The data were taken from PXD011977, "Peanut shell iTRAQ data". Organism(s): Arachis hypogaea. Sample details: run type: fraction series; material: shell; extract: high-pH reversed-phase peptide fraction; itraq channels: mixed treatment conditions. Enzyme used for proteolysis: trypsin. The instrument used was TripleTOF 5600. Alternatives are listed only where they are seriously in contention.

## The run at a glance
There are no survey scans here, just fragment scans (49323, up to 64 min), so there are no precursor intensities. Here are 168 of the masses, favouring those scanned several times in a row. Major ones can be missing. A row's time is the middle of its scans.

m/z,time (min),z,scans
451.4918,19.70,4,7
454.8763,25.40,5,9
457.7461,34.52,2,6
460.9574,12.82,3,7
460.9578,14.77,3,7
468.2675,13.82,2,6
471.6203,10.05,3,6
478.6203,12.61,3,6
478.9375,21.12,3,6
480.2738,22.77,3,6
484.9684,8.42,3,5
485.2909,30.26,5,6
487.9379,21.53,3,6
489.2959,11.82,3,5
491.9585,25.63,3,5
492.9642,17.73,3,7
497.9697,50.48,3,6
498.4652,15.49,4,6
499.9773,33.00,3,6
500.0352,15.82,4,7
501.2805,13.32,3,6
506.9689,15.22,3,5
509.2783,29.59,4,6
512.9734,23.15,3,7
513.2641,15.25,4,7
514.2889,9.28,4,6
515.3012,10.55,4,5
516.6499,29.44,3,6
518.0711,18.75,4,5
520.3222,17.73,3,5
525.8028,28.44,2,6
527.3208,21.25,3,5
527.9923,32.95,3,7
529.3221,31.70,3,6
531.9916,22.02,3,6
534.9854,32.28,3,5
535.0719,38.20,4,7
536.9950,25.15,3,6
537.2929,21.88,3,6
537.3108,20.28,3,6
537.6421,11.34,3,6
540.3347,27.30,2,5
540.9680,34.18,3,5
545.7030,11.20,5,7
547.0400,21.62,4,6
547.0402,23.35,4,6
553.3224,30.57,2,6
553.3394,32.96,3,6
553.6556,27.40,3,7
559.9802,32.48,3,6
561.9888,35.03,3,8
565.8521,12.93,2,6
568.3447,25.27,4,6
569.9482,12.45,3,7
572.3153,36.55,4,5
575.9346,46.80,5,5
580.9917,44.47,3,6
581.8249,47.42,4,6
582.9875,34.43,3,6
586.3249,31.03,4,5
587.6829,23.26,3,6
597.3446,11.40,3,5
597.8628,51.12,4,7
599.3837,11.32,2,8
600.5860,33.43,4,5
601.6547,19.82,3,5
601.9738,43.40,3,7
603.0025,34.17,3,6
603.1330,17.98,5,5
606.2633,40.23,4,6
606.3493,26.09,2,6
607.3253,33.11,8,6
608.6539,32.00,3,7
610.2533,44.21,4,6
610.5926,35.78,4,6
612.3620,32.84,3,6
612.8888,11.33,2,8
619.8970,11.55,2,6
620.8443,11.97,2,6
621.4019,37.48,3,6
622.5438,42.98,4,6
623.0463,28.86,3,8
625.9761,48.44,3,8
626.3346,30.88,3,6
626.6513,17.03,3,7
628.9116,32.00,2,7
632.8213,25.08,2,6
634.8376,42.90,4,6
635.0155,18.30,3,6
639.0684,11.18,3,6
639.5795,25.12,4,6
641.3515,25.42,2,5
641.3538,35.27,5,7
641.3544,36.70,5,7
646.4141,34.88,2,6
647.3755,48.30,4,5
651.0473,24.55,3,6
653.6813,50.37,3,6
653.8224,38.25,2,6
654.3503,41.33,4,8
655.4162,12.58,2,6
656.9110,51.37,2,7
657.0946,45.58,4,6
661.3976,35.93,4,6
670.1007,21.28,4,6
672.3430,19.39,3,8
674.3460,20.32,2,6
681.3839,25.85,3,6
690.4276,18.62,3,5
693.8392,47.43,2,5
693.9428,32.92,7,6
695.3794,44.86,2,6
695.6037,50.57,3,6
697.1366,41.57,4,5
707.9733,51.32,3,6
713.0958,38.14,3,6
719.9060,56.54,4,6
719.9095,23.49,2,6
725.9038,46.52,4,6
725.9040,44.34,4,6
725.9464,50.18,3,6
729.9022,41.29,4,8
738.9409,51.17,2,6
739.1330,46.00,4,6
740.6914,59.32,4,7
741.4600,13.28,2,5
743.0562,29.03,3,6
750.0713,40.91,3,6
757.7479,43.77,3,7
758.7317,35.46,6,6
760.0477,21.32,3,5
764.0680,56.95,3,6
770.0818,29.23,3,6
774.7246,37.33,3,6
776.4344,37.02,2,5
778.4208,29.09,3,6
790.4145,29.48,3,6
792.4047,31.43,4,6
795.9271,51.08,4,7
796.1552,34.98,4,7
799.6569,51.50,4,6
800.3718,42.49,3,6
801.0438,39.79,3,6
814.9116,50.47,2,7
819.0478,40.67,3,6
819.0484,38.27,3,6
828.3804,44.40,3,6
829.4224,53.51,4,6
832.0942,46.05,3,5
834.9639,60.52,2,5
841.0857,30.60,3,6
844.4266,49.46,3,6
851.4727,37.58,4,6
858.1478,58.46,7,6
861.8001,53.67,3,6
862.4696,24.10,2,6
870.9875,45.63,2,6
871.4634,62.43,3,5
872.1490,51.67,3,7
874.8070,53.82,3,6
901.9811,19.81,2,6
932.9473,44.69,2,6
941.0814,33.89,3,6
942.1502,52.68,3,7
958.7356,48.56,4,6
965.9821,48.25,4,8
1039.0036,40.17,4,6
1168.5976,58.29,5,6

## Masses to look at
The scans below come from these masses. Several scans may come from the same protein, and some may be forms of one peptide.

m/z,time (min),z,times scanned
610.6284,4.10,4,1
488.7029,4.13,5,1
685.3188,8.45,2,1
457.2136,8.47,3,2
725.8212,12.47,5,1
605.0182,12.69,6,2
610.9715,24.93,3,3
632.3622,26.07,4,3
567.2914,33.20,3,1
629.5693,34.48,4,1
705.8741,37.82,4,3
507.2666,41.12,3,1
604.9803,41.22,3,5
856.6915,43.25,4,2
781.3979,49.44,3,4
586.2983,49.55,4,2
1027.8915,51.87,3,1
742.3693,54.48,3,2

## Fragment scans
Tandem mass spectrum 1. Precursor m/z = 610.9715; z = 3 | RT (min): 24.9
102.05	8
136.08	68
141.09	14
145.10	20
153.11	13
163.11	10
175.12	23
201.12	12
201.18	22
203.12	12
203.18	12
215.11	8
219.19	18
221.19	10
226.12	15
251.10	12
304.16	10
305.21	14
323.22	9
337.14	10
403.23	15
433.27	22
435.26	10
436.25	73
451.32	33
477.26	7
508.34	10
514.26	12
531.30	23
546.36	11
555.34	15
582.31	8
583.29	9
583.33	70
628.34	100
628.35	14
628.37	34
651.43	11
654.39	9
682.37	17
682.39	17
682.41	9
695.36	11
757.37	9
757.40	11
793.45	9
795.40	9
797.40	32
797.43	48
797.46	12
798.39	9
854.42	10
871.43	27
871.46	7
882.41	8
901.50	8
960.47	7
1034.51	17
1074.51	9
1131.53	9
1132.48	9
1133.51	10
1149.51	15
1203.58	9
Marked peaks: imm E = 102.05, imm Y = 136.08, y1 = 175.12, y2 = 304.16, y3 = 403.23, b1 = 436.25, y4-NH3 = 514.26, y4 = 531.30, a2 = 555.34, b2 = 583.33, y5 = 628.34, a3 = 654.39, b3 = 682.39, y6 = 757.37, b4 = 797.43, y7 = 871.43, b5 = 960.47, y8 = 1034.51, b6 = 1074.51, y9-NH3 = 1132.48, y9 = 1149.51, b7 = 1203.58
Candidate sequences:
1) (+304.21)-MFVDYNEPQVER - 0.99
Source protein: Aconitate hydratase (Ahy_Scaffold1g107159, A0A444WUR2)

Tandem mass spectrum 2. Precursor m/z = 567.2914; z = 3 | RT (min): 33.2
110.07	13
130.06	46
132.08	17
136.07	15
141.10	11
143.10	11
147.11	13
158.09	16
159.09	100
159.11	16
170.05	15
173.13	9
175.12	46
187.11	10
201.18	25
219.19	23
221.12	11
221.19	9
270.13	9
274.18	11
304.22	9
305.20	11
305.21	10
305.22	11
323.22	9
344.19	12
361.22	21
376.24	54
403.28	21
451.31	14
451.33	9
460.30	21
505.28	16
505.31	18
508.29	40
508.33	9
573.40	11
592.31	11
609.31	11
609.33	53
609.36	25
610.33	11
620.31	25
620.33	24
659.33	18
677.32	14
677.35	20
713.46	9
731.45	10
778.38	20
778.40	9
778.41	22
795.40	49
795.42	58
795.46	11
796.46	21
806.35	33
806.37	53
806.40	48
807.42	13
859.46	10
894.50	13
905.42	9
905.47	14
Marked peaks: y1-NH3 = 158.09, imm W = 159.09, y1 = 175.12, internal SV = 187.11, y2 = 274.18, y3-NH3 = 344.19, y3 = 361.22, b1 = 376.24, b2 = 505.28, y4 = 508.29, y5-NH3 = 592.31, y5 = 609.33, b3 = 620.33, b4-H2O = 659.33, b4 = 677.35, y6-NH3 = 778.40, y6 = 795.42, b5 = 806.37, y7 = 894.50, b6 = 905.47
Candidate sequences:
1) (+304.21)-AEDGEVWTFSVR - 0.99
Source protein: Pyruvate kinase (Ahy_A09g043544, A0A445BII9)

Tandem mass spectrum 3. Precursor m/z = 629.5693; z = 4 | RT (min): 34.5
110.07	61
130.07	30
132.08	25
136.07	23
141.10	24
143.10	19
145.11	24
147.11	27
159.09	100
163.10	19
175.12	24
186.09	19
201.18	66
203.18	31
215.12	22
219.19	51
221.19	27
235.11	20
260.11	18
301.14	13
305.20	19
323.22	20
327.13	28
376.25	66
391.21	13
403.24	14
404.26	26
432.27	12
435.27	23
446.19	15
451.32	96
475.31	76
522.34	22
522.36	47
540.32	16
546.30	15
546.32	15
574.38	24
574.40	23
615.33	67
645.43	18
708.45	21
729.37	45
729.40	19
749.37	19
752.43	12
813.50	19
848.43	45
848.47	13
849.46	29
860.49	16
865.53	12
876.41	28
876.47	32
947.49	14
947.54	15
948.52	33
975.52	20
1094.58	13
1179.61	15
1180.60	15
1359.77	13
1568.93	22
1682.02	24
Marked peaks: b3 = 403.24, y1 = 451.32, y2 = 522.36, b5 = 615.33, y3 = 708.45, b6 = 729.37, b8 = 975.52, b10 = 1179.61
Candidate sequences:
1) VFRPDNFVFGQSGAGNNWAK(+304.21) - 0.90
Source protein: a variant or close relative of Tubulin beta chain (Ahy_B09g100240, A0A444XW61)

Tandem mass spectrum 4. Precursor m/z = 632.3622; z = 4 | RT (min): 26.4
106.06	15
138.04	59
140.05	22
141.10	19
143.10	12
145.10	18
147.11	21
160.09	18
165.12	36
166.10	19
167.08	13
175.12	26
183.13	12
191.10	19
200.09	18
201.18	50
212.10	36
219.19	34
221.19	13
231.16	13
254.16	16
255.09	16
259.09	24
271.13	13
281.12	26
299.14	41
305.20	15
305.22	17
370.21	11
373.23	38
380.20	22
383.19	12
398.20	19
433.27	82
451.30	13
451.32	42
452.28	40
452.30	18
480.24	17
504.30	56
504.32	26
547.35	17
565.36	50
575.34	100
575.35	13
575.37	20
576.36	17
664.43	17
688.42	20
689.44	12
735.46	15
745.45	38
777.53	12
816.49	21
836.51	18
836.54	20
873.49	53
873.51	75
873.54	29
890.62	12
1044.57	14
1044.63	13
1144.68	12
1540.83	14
Marked peaks: b1 = 433.27, y1 = 451.32, b2 = 504.30, a3 = 547.35, y2 = 565.36, b3 = 575.34, b4 = 688.42, b5 = 745.45, b6 = 816.49, b7 = 873.51
Candidate sequences:
1) (+304.21)-QAALGAGIPTSVIC(+57.02)TTINK(+304.21) isolated at M+3 - 0.98
Source protein: a variant or close relative of Acetoacetyl-coenzyme A thiolase (ACAT, A0A0R4UZT6)

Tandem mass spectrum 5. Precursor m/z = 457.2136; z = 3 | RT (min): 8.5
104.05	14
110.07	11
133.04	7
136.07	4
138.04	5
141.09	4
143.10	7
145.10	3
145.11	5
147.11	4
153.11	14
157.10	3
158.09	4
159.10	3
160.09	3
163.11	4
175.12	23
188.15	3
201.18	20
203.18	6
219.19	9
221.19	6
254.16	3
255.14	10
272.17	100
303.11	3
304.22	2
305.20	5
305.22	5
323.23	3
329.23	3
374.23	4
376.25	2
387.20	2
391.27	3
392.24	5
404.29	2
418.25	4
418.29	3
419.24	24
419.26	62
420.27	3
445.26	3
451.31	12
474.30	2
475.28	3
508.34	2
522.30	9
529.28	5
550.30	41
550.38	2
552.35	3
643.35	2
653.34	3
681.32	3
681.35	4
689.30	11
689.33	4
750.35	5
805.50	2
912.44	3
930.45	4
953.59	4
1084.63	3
Marked peaks: imm M = 104.05, y1-NH3 = 158.09, y1 = 175.12, y2-H2O = 254.16, y2-NH3 = 255.14, y2 = 272.17, internal C(+57.02)AA = 303.11, y3 = 387.20, a1 = 391.27, b1 = 419.26, a2 = 522.30, y5 = 529.28, b2 = 550.30, a3 = 653.34, b3 = 681.35, y6 = 689.30
Candidate sequences:
1) (+304.21)-NMMC(+57.02)AADPR - 0.99
Source protein: Tubulin beta chain (Ahy_B09g100240, A0A444XW61)

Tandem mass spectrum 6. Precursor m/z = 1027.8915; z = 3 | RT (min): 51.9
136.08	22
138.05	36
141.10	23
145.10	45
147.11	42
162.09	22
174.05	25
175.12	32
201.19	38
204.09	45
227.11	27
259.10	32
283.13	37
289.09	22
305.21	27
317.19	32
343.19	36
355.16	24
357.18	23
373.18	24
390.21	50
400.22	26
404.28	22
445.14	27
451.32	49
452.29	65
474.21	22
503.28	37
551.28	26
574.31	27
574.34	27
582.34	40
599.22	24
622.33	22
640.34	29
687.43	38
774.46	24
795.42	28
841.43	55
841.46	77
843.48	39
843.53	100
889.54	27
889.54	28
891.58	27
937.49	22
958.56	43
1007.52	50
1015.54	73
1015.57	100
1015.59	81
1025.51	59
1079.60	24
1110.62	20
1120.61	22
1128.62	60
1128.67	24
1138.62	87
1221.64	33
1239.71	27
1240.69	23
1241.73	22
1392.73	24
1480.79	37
Marked peaks: y1 = 175.12, y3-NH3 = 373.18, y3 = 390.21, b1 = 452.29, y4 = 503.28, b3 = 640.34, b5 = 841.43, b7-H2O = 1007.52, y10 = 1015.54, b7 = 1025.51, y11-H2O = 1110.62, b8-H2O = 1120.61, y11 = 1128.62, b8 = 1138.62, y24++ = 1221.64, y12 = 1241.73, b11 = 1480.79
Candidate sequences:
1) (+304.21)-FSTSNPSITLQGSSEILGN(+0.98)GVLALTNR - 0.70
2) something unlisted - 0.30
Source protein: Bark agglutinin (Ahy_B09g098671, A0A444XRS0), if the peptide is right

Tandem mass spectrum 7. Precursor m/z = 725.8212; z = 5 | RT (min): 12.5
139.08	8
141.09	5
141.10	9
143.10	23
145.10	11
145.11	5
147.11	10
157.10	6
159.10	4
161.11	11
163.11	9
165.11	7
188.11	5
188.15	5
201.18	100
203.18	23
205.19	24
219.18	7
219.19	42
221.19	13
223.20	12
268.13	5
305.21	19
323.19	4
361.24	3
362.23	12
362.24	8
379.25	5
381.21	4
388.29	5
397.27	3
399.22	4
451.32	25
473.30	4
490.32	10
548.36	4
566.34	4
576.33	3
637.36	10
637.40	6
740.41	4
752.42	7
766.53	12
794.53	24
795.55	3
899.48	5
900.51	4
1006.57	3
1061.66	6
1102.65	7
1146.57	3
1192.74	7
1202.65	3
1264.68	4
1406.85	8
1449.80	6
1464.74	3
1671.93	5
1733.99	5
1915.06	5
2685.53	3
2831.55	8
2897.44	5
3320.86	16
Marked peaks: cleaved tag = 305.21, y1 = 451.32, y2 = 566.34, b7-H2O++ = 637.40, y12+++ = 740.41, y4 = 752.42, a2 = 766.53, b2 = 794.53, y5 = 899.48, b5-H2O = 1061.66, b6 = 1192.74, b8 = 1406.85, y10 = 1671.93, y18 = 2831.55
Candidate sequences:
1) (+304.21)-GK(+304.21)PSTLVDK(+304.21)DEGPGK(+304.21)FDADK(+304.21) - 0.90
Source protein: Acetoacetyl-coenzyme A thiolase (ACAT, A0A0R4UZT6)

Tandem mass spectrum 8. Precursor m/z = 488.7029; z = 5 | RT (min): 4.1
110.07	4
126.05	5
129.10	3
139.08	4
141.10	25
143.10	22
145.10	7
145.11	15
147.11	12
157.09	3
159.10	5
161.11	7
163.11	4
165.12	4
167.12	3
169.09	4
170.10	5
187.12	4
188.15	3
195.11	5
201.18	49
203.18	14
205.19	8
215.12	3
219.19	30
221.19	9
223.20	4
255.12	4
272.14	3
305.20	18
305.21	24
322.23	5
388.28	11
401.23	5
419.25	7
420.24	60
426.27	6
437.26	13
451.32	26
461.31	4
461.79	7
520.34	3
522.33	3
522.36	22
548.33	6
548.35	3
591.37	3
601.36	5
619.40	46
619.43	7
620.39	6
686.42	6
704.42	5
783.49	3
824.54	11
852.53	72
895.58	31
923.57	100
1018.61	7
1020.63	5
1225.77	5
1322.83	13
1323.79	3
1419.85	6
Marked peaks: internal PP-CO = 167.12, internal PP = 195.11, b1 = 420.24, y1 = 451.32, internal SK(+304.21) = 520.34, y2 = 522.36, y3 = 619.40, internal PSSK(+304.21) = 704.42, a2 = 824.54, b2 = 852.53, a3 = 895.58, b3 = 923.57, b4 = 1020.63, y6 = 1225.77, y7 = 1322.83, y8 = 1419.85
Candidate sequences:
1) (+304.21)-DK(+304.21)APPPSSK(+304.21)PAK(+304.21) - 0.99
Source protein: 40S ribosomal protein S25 (Ahy_A06g027509, A0A445CNW1)

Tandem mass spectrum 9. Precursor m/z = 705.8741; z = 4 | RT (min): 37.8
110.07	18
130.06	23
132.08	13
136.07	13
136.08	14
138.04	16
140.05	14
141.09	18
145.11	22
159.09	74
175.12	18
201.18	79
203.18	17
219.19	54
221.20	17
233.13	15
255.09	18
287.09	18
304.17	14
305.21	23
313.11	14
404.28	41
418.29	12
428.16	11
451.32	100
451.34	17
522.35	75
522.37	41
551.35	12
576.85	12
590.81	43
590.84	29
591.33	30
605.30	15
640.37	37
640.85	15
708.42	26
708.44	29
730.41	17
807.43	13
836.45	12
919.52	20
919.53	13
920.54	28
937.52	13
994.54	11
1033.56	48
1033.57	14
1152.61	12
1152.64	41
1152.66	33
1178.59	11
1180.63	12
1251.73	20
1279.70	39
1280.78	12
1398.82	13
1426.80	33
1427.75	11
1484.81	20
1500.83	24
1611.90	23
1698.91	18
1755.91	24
Marked peaks: imm W = 159.09, cleaved tag = 305.21, b1 = 404.28, y1 = 451.32, y2 = 522.35, b2 = 551.35, b7++ = 590.81, y3 = 708.44, b5 = 919.53, b6 = 1033.57, a7 = 1152.64, b7 = 1180.63, b8 = 1279.70, b9 = 1426.80, b12 = 1698.91, b13 = 1755.91
Candidate sequences:
1) (+304.21)-VFRPDNFVFGQSGAGNNWAK(+304.21) isolated at M+1 - 0.30
2) (+304.21)-VFRPDNFVFGQSGAGN(+0.98)NWAK(+304.21) - 0.25
3) (+304.21)-VFRPDNFVFGQSGAGNN(+0.98)WAK(+304.21) - 0.25
4) something unlisted - 0.20
Source protein: a variant or close relative of Tubulin beta chain (Ahy_B09g100240, A0A444XW61)

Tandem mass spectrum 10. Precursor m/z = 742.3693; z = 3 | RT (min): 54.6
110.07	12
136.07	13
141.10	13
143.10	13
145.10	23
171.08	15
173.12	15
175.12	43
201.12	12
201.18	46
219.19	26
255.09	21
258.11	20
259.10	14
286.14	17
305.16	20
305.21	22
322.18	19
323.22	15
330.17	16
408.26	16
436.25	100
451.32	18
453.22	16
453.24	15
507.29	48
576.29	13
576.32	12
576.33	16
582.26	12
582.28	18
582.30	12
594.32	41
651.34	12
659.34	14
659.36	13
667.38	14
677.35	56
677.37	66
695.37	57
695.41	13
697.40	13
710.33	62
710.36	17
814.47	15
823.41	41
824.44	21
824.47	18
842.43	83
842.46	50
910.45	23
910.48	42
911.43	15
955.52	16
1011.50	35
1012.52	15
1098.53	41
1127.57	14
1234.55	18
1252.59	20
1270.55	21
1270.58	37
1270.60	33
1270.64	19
Marked peaks: y1 = 175.12, internal SI = 201.12, internal QE = 258.11, internal IGN(+0.98) = 286.14, y2-NH3 = 305.16, cleaved tag = 305.21, y2 = 322.18, a1 = 408.26, b1 = 436.25, y3 = 453.22, b2 = 507.29, b3-H2O = 576.32, y4 = 582.28, b3 = 594.32, a4 = 667.38, b4-H2O = 677.35, b4 = 695.37, y5 = 710.33, y6 = 823.41, b5-H2O = 824.44, b5 = 842.43, y7 = 910.45, b6 = 955.52, y8 = 1011.50, y9 = 1098.53, b8 = 1127.57, y11 = 1270.58
Candidate sequences:
1) (+304.21)-MASTFIGN(+0.98)STSIQEMFR - 0.98
Source protein: Tubulin beta chain (Ahy_B09g100240, A0A444XW61)

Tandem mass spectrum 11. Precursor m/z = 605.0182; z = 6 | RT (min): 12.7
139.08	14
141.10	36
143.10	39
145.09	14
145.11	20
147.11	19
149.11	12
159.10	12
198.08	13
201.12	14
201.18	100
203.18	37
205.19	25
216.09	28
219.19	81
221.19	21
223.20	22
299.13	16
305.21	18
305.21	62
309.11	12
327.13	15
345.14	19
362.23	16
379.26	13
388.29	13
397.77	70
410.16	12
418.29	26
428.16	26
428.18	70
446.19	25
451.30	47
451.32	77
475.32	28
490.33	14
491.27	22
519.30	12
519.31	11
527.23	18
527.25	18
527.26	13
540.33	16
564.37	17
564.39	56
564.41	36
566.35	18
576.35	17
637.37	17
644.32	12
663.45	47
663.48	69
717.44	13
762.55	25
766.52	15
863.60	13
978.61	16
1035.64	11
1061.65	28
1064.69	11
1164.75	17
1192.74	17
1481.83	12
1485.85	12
The same neutral mass as scan 7, at another charge and at about the same time. Shared peaks include scan 7's b6, y1 and y2.
Marked peaks: cleaved tag = 305.21, b1 = 362.23, b2++ = 397.77, y1 = 451.32, b5++ = 540.33, y2 = 566.35, y3 = 637.37, a2 = 766.52, a3 = 863.60, b4 = 978.61, b5-H2O = 1061.65, b6 = 1192.74, y8 = 1485.85
Candidate sequences:
1) (+304.21)-GK(+304.21)PSTLVDK(+304.21)DEGPGK(+304.21)FDADK(+304.21) - 0.90
Source protein: Acetoacetyl-coenzyme A thiolase (ACAT, A0A0R4UZT6)

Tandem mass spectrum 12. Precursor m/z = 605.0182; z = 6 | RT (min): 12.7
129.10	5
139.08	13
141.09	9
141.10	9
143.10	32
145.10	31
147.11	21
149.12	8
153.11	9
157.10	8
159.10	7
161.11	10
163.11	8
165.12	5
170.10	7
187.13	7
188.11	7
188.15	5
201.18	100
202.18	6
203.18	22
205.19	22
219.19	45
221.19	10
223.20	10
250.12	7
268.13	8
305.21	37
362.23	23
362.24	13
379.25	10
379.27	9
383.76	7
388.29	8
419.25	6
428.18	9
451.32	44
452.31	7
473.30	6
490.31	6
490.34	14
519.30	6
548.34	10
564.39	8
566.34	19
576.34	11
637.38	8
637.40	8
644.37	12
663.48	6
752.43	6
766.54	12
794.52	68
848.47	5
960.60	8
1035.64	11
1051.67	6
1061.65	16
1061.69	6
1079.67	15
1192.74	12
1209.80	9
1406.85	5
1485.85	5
The same precursor as scan 11 and at about the same time. Recurring here: scan 11's b1, b6, y1, y2, y3 and y8.
Marked peaks: cleaved tag = 305.21, b1 = 362.23, y1 = 451.32, y2-H2O = 548.34, y2 = 566.34, y3 = 637.38, b7-H2O++ = 637.40, a2 = 766.54, b2 = 794.52, b4-H2O = 960.60, a5 = 1051.67, b5-H2O = 1061.65, b5 = 1079.67, b6 = 1192.74, b8 = 1406.85, y8 = 1485.85
Candidate sequences:
1) (+304.21)-GK(+304.21)PSTLVDK(+304.21)DEGPGK(+304.21)FDADK(+304.21) - 0.90
Source protein: Acetoacetyl-coenzyme A thiolase (ACAT, A0A0R4UZT6)

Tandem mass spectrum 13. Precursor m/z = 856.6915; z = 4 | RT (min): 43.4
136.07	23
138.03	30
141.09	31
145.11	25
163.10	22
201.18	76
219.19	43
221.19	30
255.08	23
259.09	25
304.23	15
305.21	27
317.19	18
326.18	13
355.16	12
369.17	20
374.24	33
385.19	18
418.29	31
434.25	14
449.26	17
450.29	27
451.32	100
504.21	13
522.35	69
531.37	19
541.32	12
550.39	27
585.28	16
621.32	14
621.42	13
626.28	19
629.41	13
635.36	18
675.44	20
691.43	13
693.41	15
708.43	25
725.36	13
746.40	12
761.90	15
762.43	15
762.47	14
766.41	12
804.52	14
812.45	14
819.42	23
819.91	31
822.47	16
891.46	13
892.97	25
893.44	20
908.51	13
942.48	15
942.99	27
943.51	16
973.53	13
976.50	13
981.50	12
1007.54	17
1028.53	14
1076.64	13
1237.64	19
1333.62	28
Marked peaks: imm Y = 136.07, cleaved tag = 305.21, y1 = 451.32, y2 = 522.35, y3 = 708.43, b11++ = 761.90, b5 = 766.41, b12++ = 819.42, y4 = 822.47, b14++ = 942.48, b14++ isotope = 942.99, y6-NH3 = 976.50, b7 = 1007.54
Candidate sequences:
1) (+304.21)-SGPYGQIFRPDN(+0.98)FVFGQSGAGNNWAK(+304.21) - 0.80
2) (+304.21)-SGPYGQIFRPDNFVFGQSGAGNNWAK(+304.21) isolated at M+1 - 0.05
3) something unlisted - 0.15
Either deamidation, or the instrument picked a heavier isotope.
Source protein: Tubulin beta chain (Ahy_B09g100240, A0A444XW61)

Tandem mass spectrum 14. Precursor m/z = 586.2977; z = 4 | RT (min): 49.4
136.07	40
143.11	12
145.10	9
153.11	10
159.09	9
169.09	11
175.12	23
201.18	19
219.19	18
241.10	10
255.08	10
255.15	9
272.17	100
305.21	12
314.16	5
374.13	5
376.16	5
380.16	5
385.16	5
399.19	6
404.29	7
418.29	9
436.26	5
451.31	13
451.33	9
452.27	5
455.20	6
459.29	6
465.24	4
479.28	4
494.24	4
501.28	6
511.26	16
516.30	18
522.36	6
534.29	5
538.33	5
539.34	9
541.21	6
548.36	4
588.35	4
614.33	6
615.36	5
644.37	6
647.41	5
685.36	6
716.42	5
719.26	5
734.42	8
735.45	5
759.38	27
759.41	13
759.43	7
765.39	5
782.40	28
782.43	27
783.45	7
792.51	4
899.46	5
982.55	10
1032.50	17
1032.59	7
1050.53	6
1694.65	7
Marked peaks: imm Y = 136.07, y1 = 175.12, y2-NH3 = 255.15, y2 = 272.17, b2 = 459.29, internal YFSL = 511.26, b3 = 516.30, y5 = 614.33, b5 = 644.37, y6 = 685.36, b6 = 759.41, y7-NH3 = 765.39, y7 = 782.43, y9 = 982.55, b9-H2O = 1032.50, b9 = 1050.53
Candidate sequences:
1) (+304.21)-PGGAGDFGSYFSLPALNDPR - 0.99
Source protein: Aconitate hydratase (Ahy_Scaffold1g107159, A0A444WUR2)

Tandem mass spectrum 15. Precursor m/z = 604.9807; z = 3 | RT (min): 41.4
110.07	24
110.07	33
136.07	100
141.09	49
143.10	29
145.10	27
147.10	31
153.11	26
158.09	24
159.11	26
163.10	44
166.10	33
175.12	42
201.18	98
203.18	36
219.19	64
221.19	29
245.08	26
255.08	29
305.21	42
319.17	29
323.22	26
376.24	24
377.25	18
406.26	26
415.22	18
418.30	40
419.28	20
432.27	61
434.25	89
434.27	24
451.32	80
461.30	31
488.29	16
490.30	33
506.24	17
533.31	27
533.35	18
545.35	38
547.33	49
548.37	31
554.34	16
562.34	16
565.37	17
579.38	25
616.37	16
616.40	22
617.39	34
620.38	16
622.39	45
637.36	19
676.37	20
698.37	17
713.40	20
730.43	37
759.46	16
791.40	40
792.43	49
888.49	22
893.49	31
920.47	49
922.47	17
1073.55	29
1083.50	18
Marked peaks: imm Y = 136.07, y1-NH3 = 158.09, y1 = 175.12, y3 = 319.17, a1 = 406.26, y4 = 432.27, b1 = 434.25, y5 = 545.35, b2 = 547.33, y6 = 616.37, y7-NH3 = 713.40, y7 = 730.43, b4 = 791.40, y8 = 893.49, b6 = 1083.50
Candidate sequences:
1) (+304.21)-ELEDEYNALIGSR - 0.99
Source protein: 5'-nucleotidase domain-containing protein (Ahy_A01g000554, A0A445EKR7)

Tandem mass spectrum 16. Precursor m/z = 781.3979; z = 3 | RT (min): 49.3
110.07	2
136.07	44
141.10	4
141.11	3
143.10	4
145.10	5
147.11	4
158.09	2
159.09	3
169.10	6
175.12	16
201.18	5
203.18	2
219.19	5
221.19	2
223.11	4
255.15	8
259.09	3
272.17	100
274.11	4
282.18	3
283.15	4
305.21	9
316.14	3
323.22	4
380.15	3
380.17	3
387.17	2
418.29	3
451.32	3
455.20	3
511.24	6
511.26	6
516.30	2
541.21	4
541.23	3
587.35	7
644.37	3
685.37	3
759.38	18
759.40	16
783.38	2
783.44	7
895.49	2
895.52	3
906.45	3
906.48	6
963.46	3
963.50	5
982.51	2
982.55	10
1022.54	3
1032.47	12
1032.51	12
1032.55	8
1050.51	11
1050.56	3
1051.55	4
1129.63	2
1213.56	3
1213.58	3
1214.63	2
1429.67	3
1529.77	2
The same neutral mass as scan 14, in a different charge state and at about the same time. The peaks in common include that scan's b5, b6, b9, y1, y2, y6 and y9.
Marked peaks: imm Y = 136.07, internal PA = 169.10, y1 = 175.12, y2-NH3 = 255.15, y2 = 272.17, internal LPA = 282.18, internal FGSY = 455.20, internal YFSL = 511.26, b4 = 587.35, b5 = 644.37, y6 = 685.37, b6 = 759.40, y14-H2O++ = 783.38, y8 = 895.49, b7 = 906.48, b8 = 963.50, y9 = 982.55, b9-H2O = 1032.51, b9 = 1050.51, b10 = 1213.58, b12-H2O = 1429.67
Candidate sequences:
1) (+304.21)-PGGAGDFGSYFSLPALNDPR - 0.99
Source protein: Aconitate hydratase (Ahy_Scaffold1g107159, A0A444WUR2)

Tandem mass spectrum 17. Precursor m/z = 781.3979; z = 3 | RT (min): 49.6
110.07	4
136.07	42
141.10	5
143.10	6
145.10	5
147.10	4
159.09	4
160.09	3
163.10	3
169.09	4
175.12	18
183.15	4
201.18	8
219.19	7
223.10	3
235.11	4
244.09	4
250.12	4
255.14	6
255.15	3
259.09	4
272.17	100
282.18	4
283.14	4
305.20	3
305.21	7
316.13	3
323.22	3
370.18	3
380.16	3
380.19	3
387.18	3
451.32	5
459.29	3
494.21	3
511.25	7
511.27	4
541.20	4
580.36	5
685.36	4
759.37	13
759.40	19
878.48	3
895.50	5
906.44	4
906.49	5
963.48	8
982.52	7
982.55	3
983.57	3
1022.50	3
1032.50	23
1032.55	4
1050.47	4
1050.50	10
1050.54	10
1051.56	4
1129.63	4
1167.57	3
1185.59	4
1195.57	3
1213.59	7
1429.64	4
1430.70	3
The same precursor as scan 16 and at about the same time. Shared peaks include that scan's b8, b9, b10, y1, y2, y6, y8 and y9.
Marked peaks: imm Y = 136.07, y1 = 175.12, internal FS = 235.11, internal AGD = 244.09, y2-NH3 = 255.14, y2 = 272.17, cleaved tag = 305.21, b2 = 459.29, y6 = 685.36, b6 = 759.40, y8-NH3 = 878.48, y8 = 895.50, b8 = 963.48, y9 = 982.55, b9-H2O = 1032.50, b9 = 1050.50, b10-H2O = 1195.57, b10 = 1213.59, b12-H2O = 1429.64
Candidate sequences:
1) (+304.21)-PGGAGDFGSYFSLPALNDPR - 0.99
Source protein: Aconitate hydratase (Ahy_Scaffold1g107159, A0A444WUR2)

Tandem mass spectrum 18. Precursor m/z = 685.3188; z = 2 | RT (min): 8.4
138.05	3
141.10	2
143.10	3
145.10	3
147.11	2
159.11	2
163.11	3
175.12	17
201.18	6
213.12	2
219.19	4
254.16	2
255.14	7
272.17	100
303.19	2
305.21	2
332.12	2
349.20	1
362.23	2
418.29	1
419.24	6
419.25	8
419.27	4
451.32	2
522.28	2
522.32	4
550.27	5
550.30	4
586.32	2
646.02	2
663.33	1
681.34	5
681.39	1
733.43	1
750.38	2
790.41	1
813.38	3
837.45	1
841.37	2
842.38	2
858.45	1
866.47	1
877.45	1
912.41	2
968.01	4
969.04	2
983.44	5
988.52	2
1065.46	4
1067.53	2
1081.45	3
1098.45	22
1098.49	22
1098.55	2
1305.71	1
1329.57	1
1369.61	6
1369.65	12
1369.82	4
The same neutral mass as scan 5, in a different charge state and at about the same time. Shared peaks include scan 5's b1, b2, b3, y1 and y2.
Marked peaks: y1 = 175.12, y2-H2O = 254.16, y2-NH3 = 255.14, y2 = 272.17, cleaved tag = 305.21, b1 = 419.25, b2 = 550.30, b3-H2O = 663.33, b3 = 681.34, b4 = 841.37, b5 = 912.41, b6 = 983.44, b7-NH3 = 1081.45, b7 = 1098.49
Candidate sequences:
1) (+304.21)-NMMC(+57.02)AADPR - 0.99
Source protein: Tubulin beta chain (Ahy_B09g100240, A0A444XW61)

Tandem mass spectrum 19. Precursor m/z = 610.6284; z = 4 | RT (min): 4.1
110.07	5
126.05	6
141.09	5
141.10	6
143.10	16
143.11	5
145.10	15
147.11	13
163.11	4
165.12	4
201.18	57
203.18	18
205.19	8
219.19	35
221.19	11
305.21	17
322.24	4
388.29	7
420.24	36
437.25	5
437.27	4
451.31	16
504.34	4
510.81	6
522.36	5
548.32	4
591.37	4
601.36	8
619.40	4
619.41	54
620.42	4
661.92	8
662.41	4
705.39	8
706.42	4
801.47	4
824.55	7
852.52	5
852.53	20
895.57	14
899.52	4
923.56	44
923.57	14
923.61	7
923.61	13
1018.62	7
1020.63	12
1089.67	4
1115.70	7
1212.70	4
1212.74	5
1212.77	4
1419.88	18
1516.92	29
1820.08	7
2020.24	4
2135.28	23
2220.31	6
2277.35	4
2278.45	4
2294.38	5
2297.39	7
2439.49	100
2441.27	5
The same neutral mass as scan 8, in a different charge state and at about the same time. Recurring here: scan 8's b1, b2, b3, b4, y1, y2, y3 and y8.
Marked peaks: b1 = 420.24, y1 = 451.31, y2-H2O = 504.34, y2 = 522.36, y3 = 619.41, y7++ = 661.92, a2 = 824.55, b2 = 852.53, a3 = 895.57, b3 = 923.57, b4 = 1020.63, y8 = 1419.88, y9 = 1516.92, y11 = 2020.24, precursor = 2439.49
Candidate sequences:
1) (+304.21)-DK(+304.21)APPPSSK(+304.21)PAK(+304.21) - 0.99
Source protein: 40S ribosomal protein S25 (Ahy_A06g027509, A0A445CNW1)

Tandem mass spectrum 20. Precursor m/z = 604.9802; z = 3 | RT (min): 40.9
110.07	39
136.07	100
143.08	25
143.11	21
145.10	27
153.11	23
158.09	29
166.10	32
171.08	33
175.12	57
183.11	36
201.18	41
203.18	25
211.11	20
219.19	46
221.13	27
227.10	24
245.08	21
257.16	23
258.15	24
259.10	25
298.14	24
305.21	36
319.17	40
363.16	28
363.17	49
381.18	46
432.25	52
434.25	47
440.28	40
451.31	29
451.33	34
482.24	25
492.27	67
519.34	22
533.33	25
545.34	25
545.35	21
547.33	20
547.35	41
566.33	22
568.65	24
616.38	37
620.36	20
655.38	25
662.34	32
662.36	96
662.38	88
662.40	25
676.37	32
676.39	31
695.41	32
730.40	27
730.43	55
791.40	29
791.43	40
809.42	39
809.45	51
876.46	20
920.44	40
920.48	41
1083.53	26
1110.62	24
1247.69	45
The same precursor as scan 15 and at about the same time. The peaks in common include that scan's b4, b6, y1, y3, y4, y5, y6 and y7.
Marked peaks: imm Y = 136.07, y1-NH3 = 158.09, y1 = 175.12, y3 = 319.17, y4 = 432.25, b1 = 434.25, a2 = 519.34, y5 = 545.34, b2 = 547.35, y6 = 616.38, b3 = 676.37, y7 = 730.43, b4 = 791.40, y8-NH3 = 876.46, b5 = 920.44, b6 = 1083.53
Candidate sequences:
1) (+304.21)-ELEDEYNALIGSR - 0.99
Source protein: 5'-nucleotidase domain-containing protein (Ahy_A01g000554, A0A445EKR7)

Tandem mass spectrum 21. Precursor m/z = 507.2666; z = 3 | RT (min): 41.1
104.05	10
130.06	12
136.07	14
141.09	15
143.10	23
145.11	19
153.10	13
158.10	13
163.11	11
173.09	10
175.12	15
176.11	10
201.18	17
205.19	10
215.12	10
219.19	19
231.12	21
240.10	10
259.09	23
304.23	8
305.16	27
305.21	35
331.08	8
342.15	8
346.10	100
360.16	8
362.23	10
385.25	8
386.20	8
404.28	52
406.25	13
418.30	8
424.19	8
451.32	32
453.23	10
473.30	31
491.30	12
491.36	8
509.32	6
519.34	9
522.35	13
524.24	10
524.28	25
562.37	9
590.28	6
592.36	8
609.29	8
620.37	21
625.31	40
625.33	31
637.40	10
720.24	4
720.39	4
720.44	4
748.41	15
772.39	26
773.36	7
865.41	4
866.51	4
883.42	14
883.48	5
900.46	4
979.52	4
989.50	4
Marked peaks: imm M = 104.05, y1 = 175.12, y2-NH3 = 305.16, cleaved tag = 305.21, b1 = 404.28, y3 = 453.23, b2-H2O = 473.30, a3 = 592.36, b3 = 620.37, y5 = 625.31, b4 = 748.41, y6 = 772.39, y7-NH3 = 883.42, b6-NH3 = 979.52
Candidate sequences:
1) (+304.21)-VSEQFTAMFR - 0.99
Source protein: Tubulin beta chain (Ahy_B09g100240, A0A444XW61)

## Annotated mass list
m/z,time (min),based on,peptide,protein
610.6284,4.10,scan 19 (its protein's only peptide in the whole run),(+304.21)-DK(+304.21)APPPSSK(+304.21)PAK(+304.21),40S ribosomal protein S25 (A0A445CNW1) (rests on one peptide)
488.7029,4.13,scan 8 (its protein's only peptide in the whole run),(+304.21)-DK(+304.21)APPPSSK(+304.21)PAK(+304.21),40S ribosomal protein S25 (A0A445CNW1) (rests on one peptide)
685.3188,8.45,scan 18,(+304.21)-NMMC(+57.02)AADPR,Tubulin beta chain (A0A444XW61)
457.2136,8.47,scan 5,(+304.21)-NMMC(+57.02)AADPR,Tubulin beta chain (A0A444XW61)
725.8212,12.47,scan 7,(+304.21)-GK(+304.21)PSTLVDK(+304.21)DEGPGK(+304.21)FDADK(+304.21),ACAT
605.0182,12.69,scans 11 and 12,(+304.21)-GK(+304.21)PSTLVDK(+304.21)DEGPGK(+304.21)FDADK(+304.21),ACAT
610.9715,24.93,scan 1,(+304.21)-MFVDYNEPQVER,Aconitate hydratase (A0A444WUR2)
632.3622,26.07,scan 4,(+304.21)-QAALGAGIPTSVIC(+57.02)TTINK(+304.21) isolated at M+3,a variant or close relative of ACAT
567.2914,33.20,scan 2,(+304.21)-AEDGEVWTFSVR,Pyruvate kinase (A0A445BII9)
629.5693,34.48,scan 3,VFRPDNFVFGQSGAGNNWAK(+304.21),a variant or close relative of Tubulin beta chain (A0A444XW61)
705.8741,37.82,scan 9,(+304.21)-VFRPDNFVFGQSGAGNNWAK(+304.21) isolated at M+1 (modification uncertain),a variant or close relative of Tubulin beta chain (A0A444XW61)
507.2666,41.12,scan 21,(+304.21)-VSEQFTAMFR,Tubulin beta chain (A0A444XW61)
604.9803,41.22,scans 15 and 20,(+304.21)-ELEDEYNALIGSR,5'-nucleotidase domain-containing protein (A0A445EKR7)
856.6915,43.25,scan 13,(+304.21)-SGPYGQIFRPDN(+0.98)FVFGQSGAGNNWAK(+304.21) (uncertain),Tubulin beta chain (A0A444XW61)
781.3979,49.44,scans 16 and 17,(+304.21)-PGGAGDFGSYFSLPALNDPR,Aconitate hydratase (A0A444WUR2)
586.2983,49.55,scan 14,(+304.21)-PGGAGDFGSYFSLPALNDPR,Aconitate hydratase (A0A444WUR2)
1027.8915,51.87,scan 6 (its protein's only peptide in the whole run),(+304.21)-FSTSNPSITLQGSSEILGN(+0.98)GVLALTNR (uncertain),"Bark agglutinin (A0A444XRS0), if the peptide is right (rests on one peptide)"
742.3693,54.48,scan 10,(+304.21)-MASTFIGN(+0.98)STSIQEMFR,Tubulin beta chain (A0A444XW61)

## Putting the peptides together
- Scans 1, 14, 16 and 17: 2 peptides of Aconitate hydratase (Ahy_Scaffold1g107159, A0A444WUR2). These scans cover residues 18-37 and 348-359 of its 610 residues.
- Scans 3, 5, 9, 10, 13, 18 and 21: 5 peptides of Tubulin beta chain (Ahy_B09g100240, A0A444XW61) or of its close relatives.
- Scans 4, 7, 11 and 12: 2 peptides of Acetoacetyl-coenzyme A thiolase (ACAT, A0A0R4UZT6) or of its close relatives.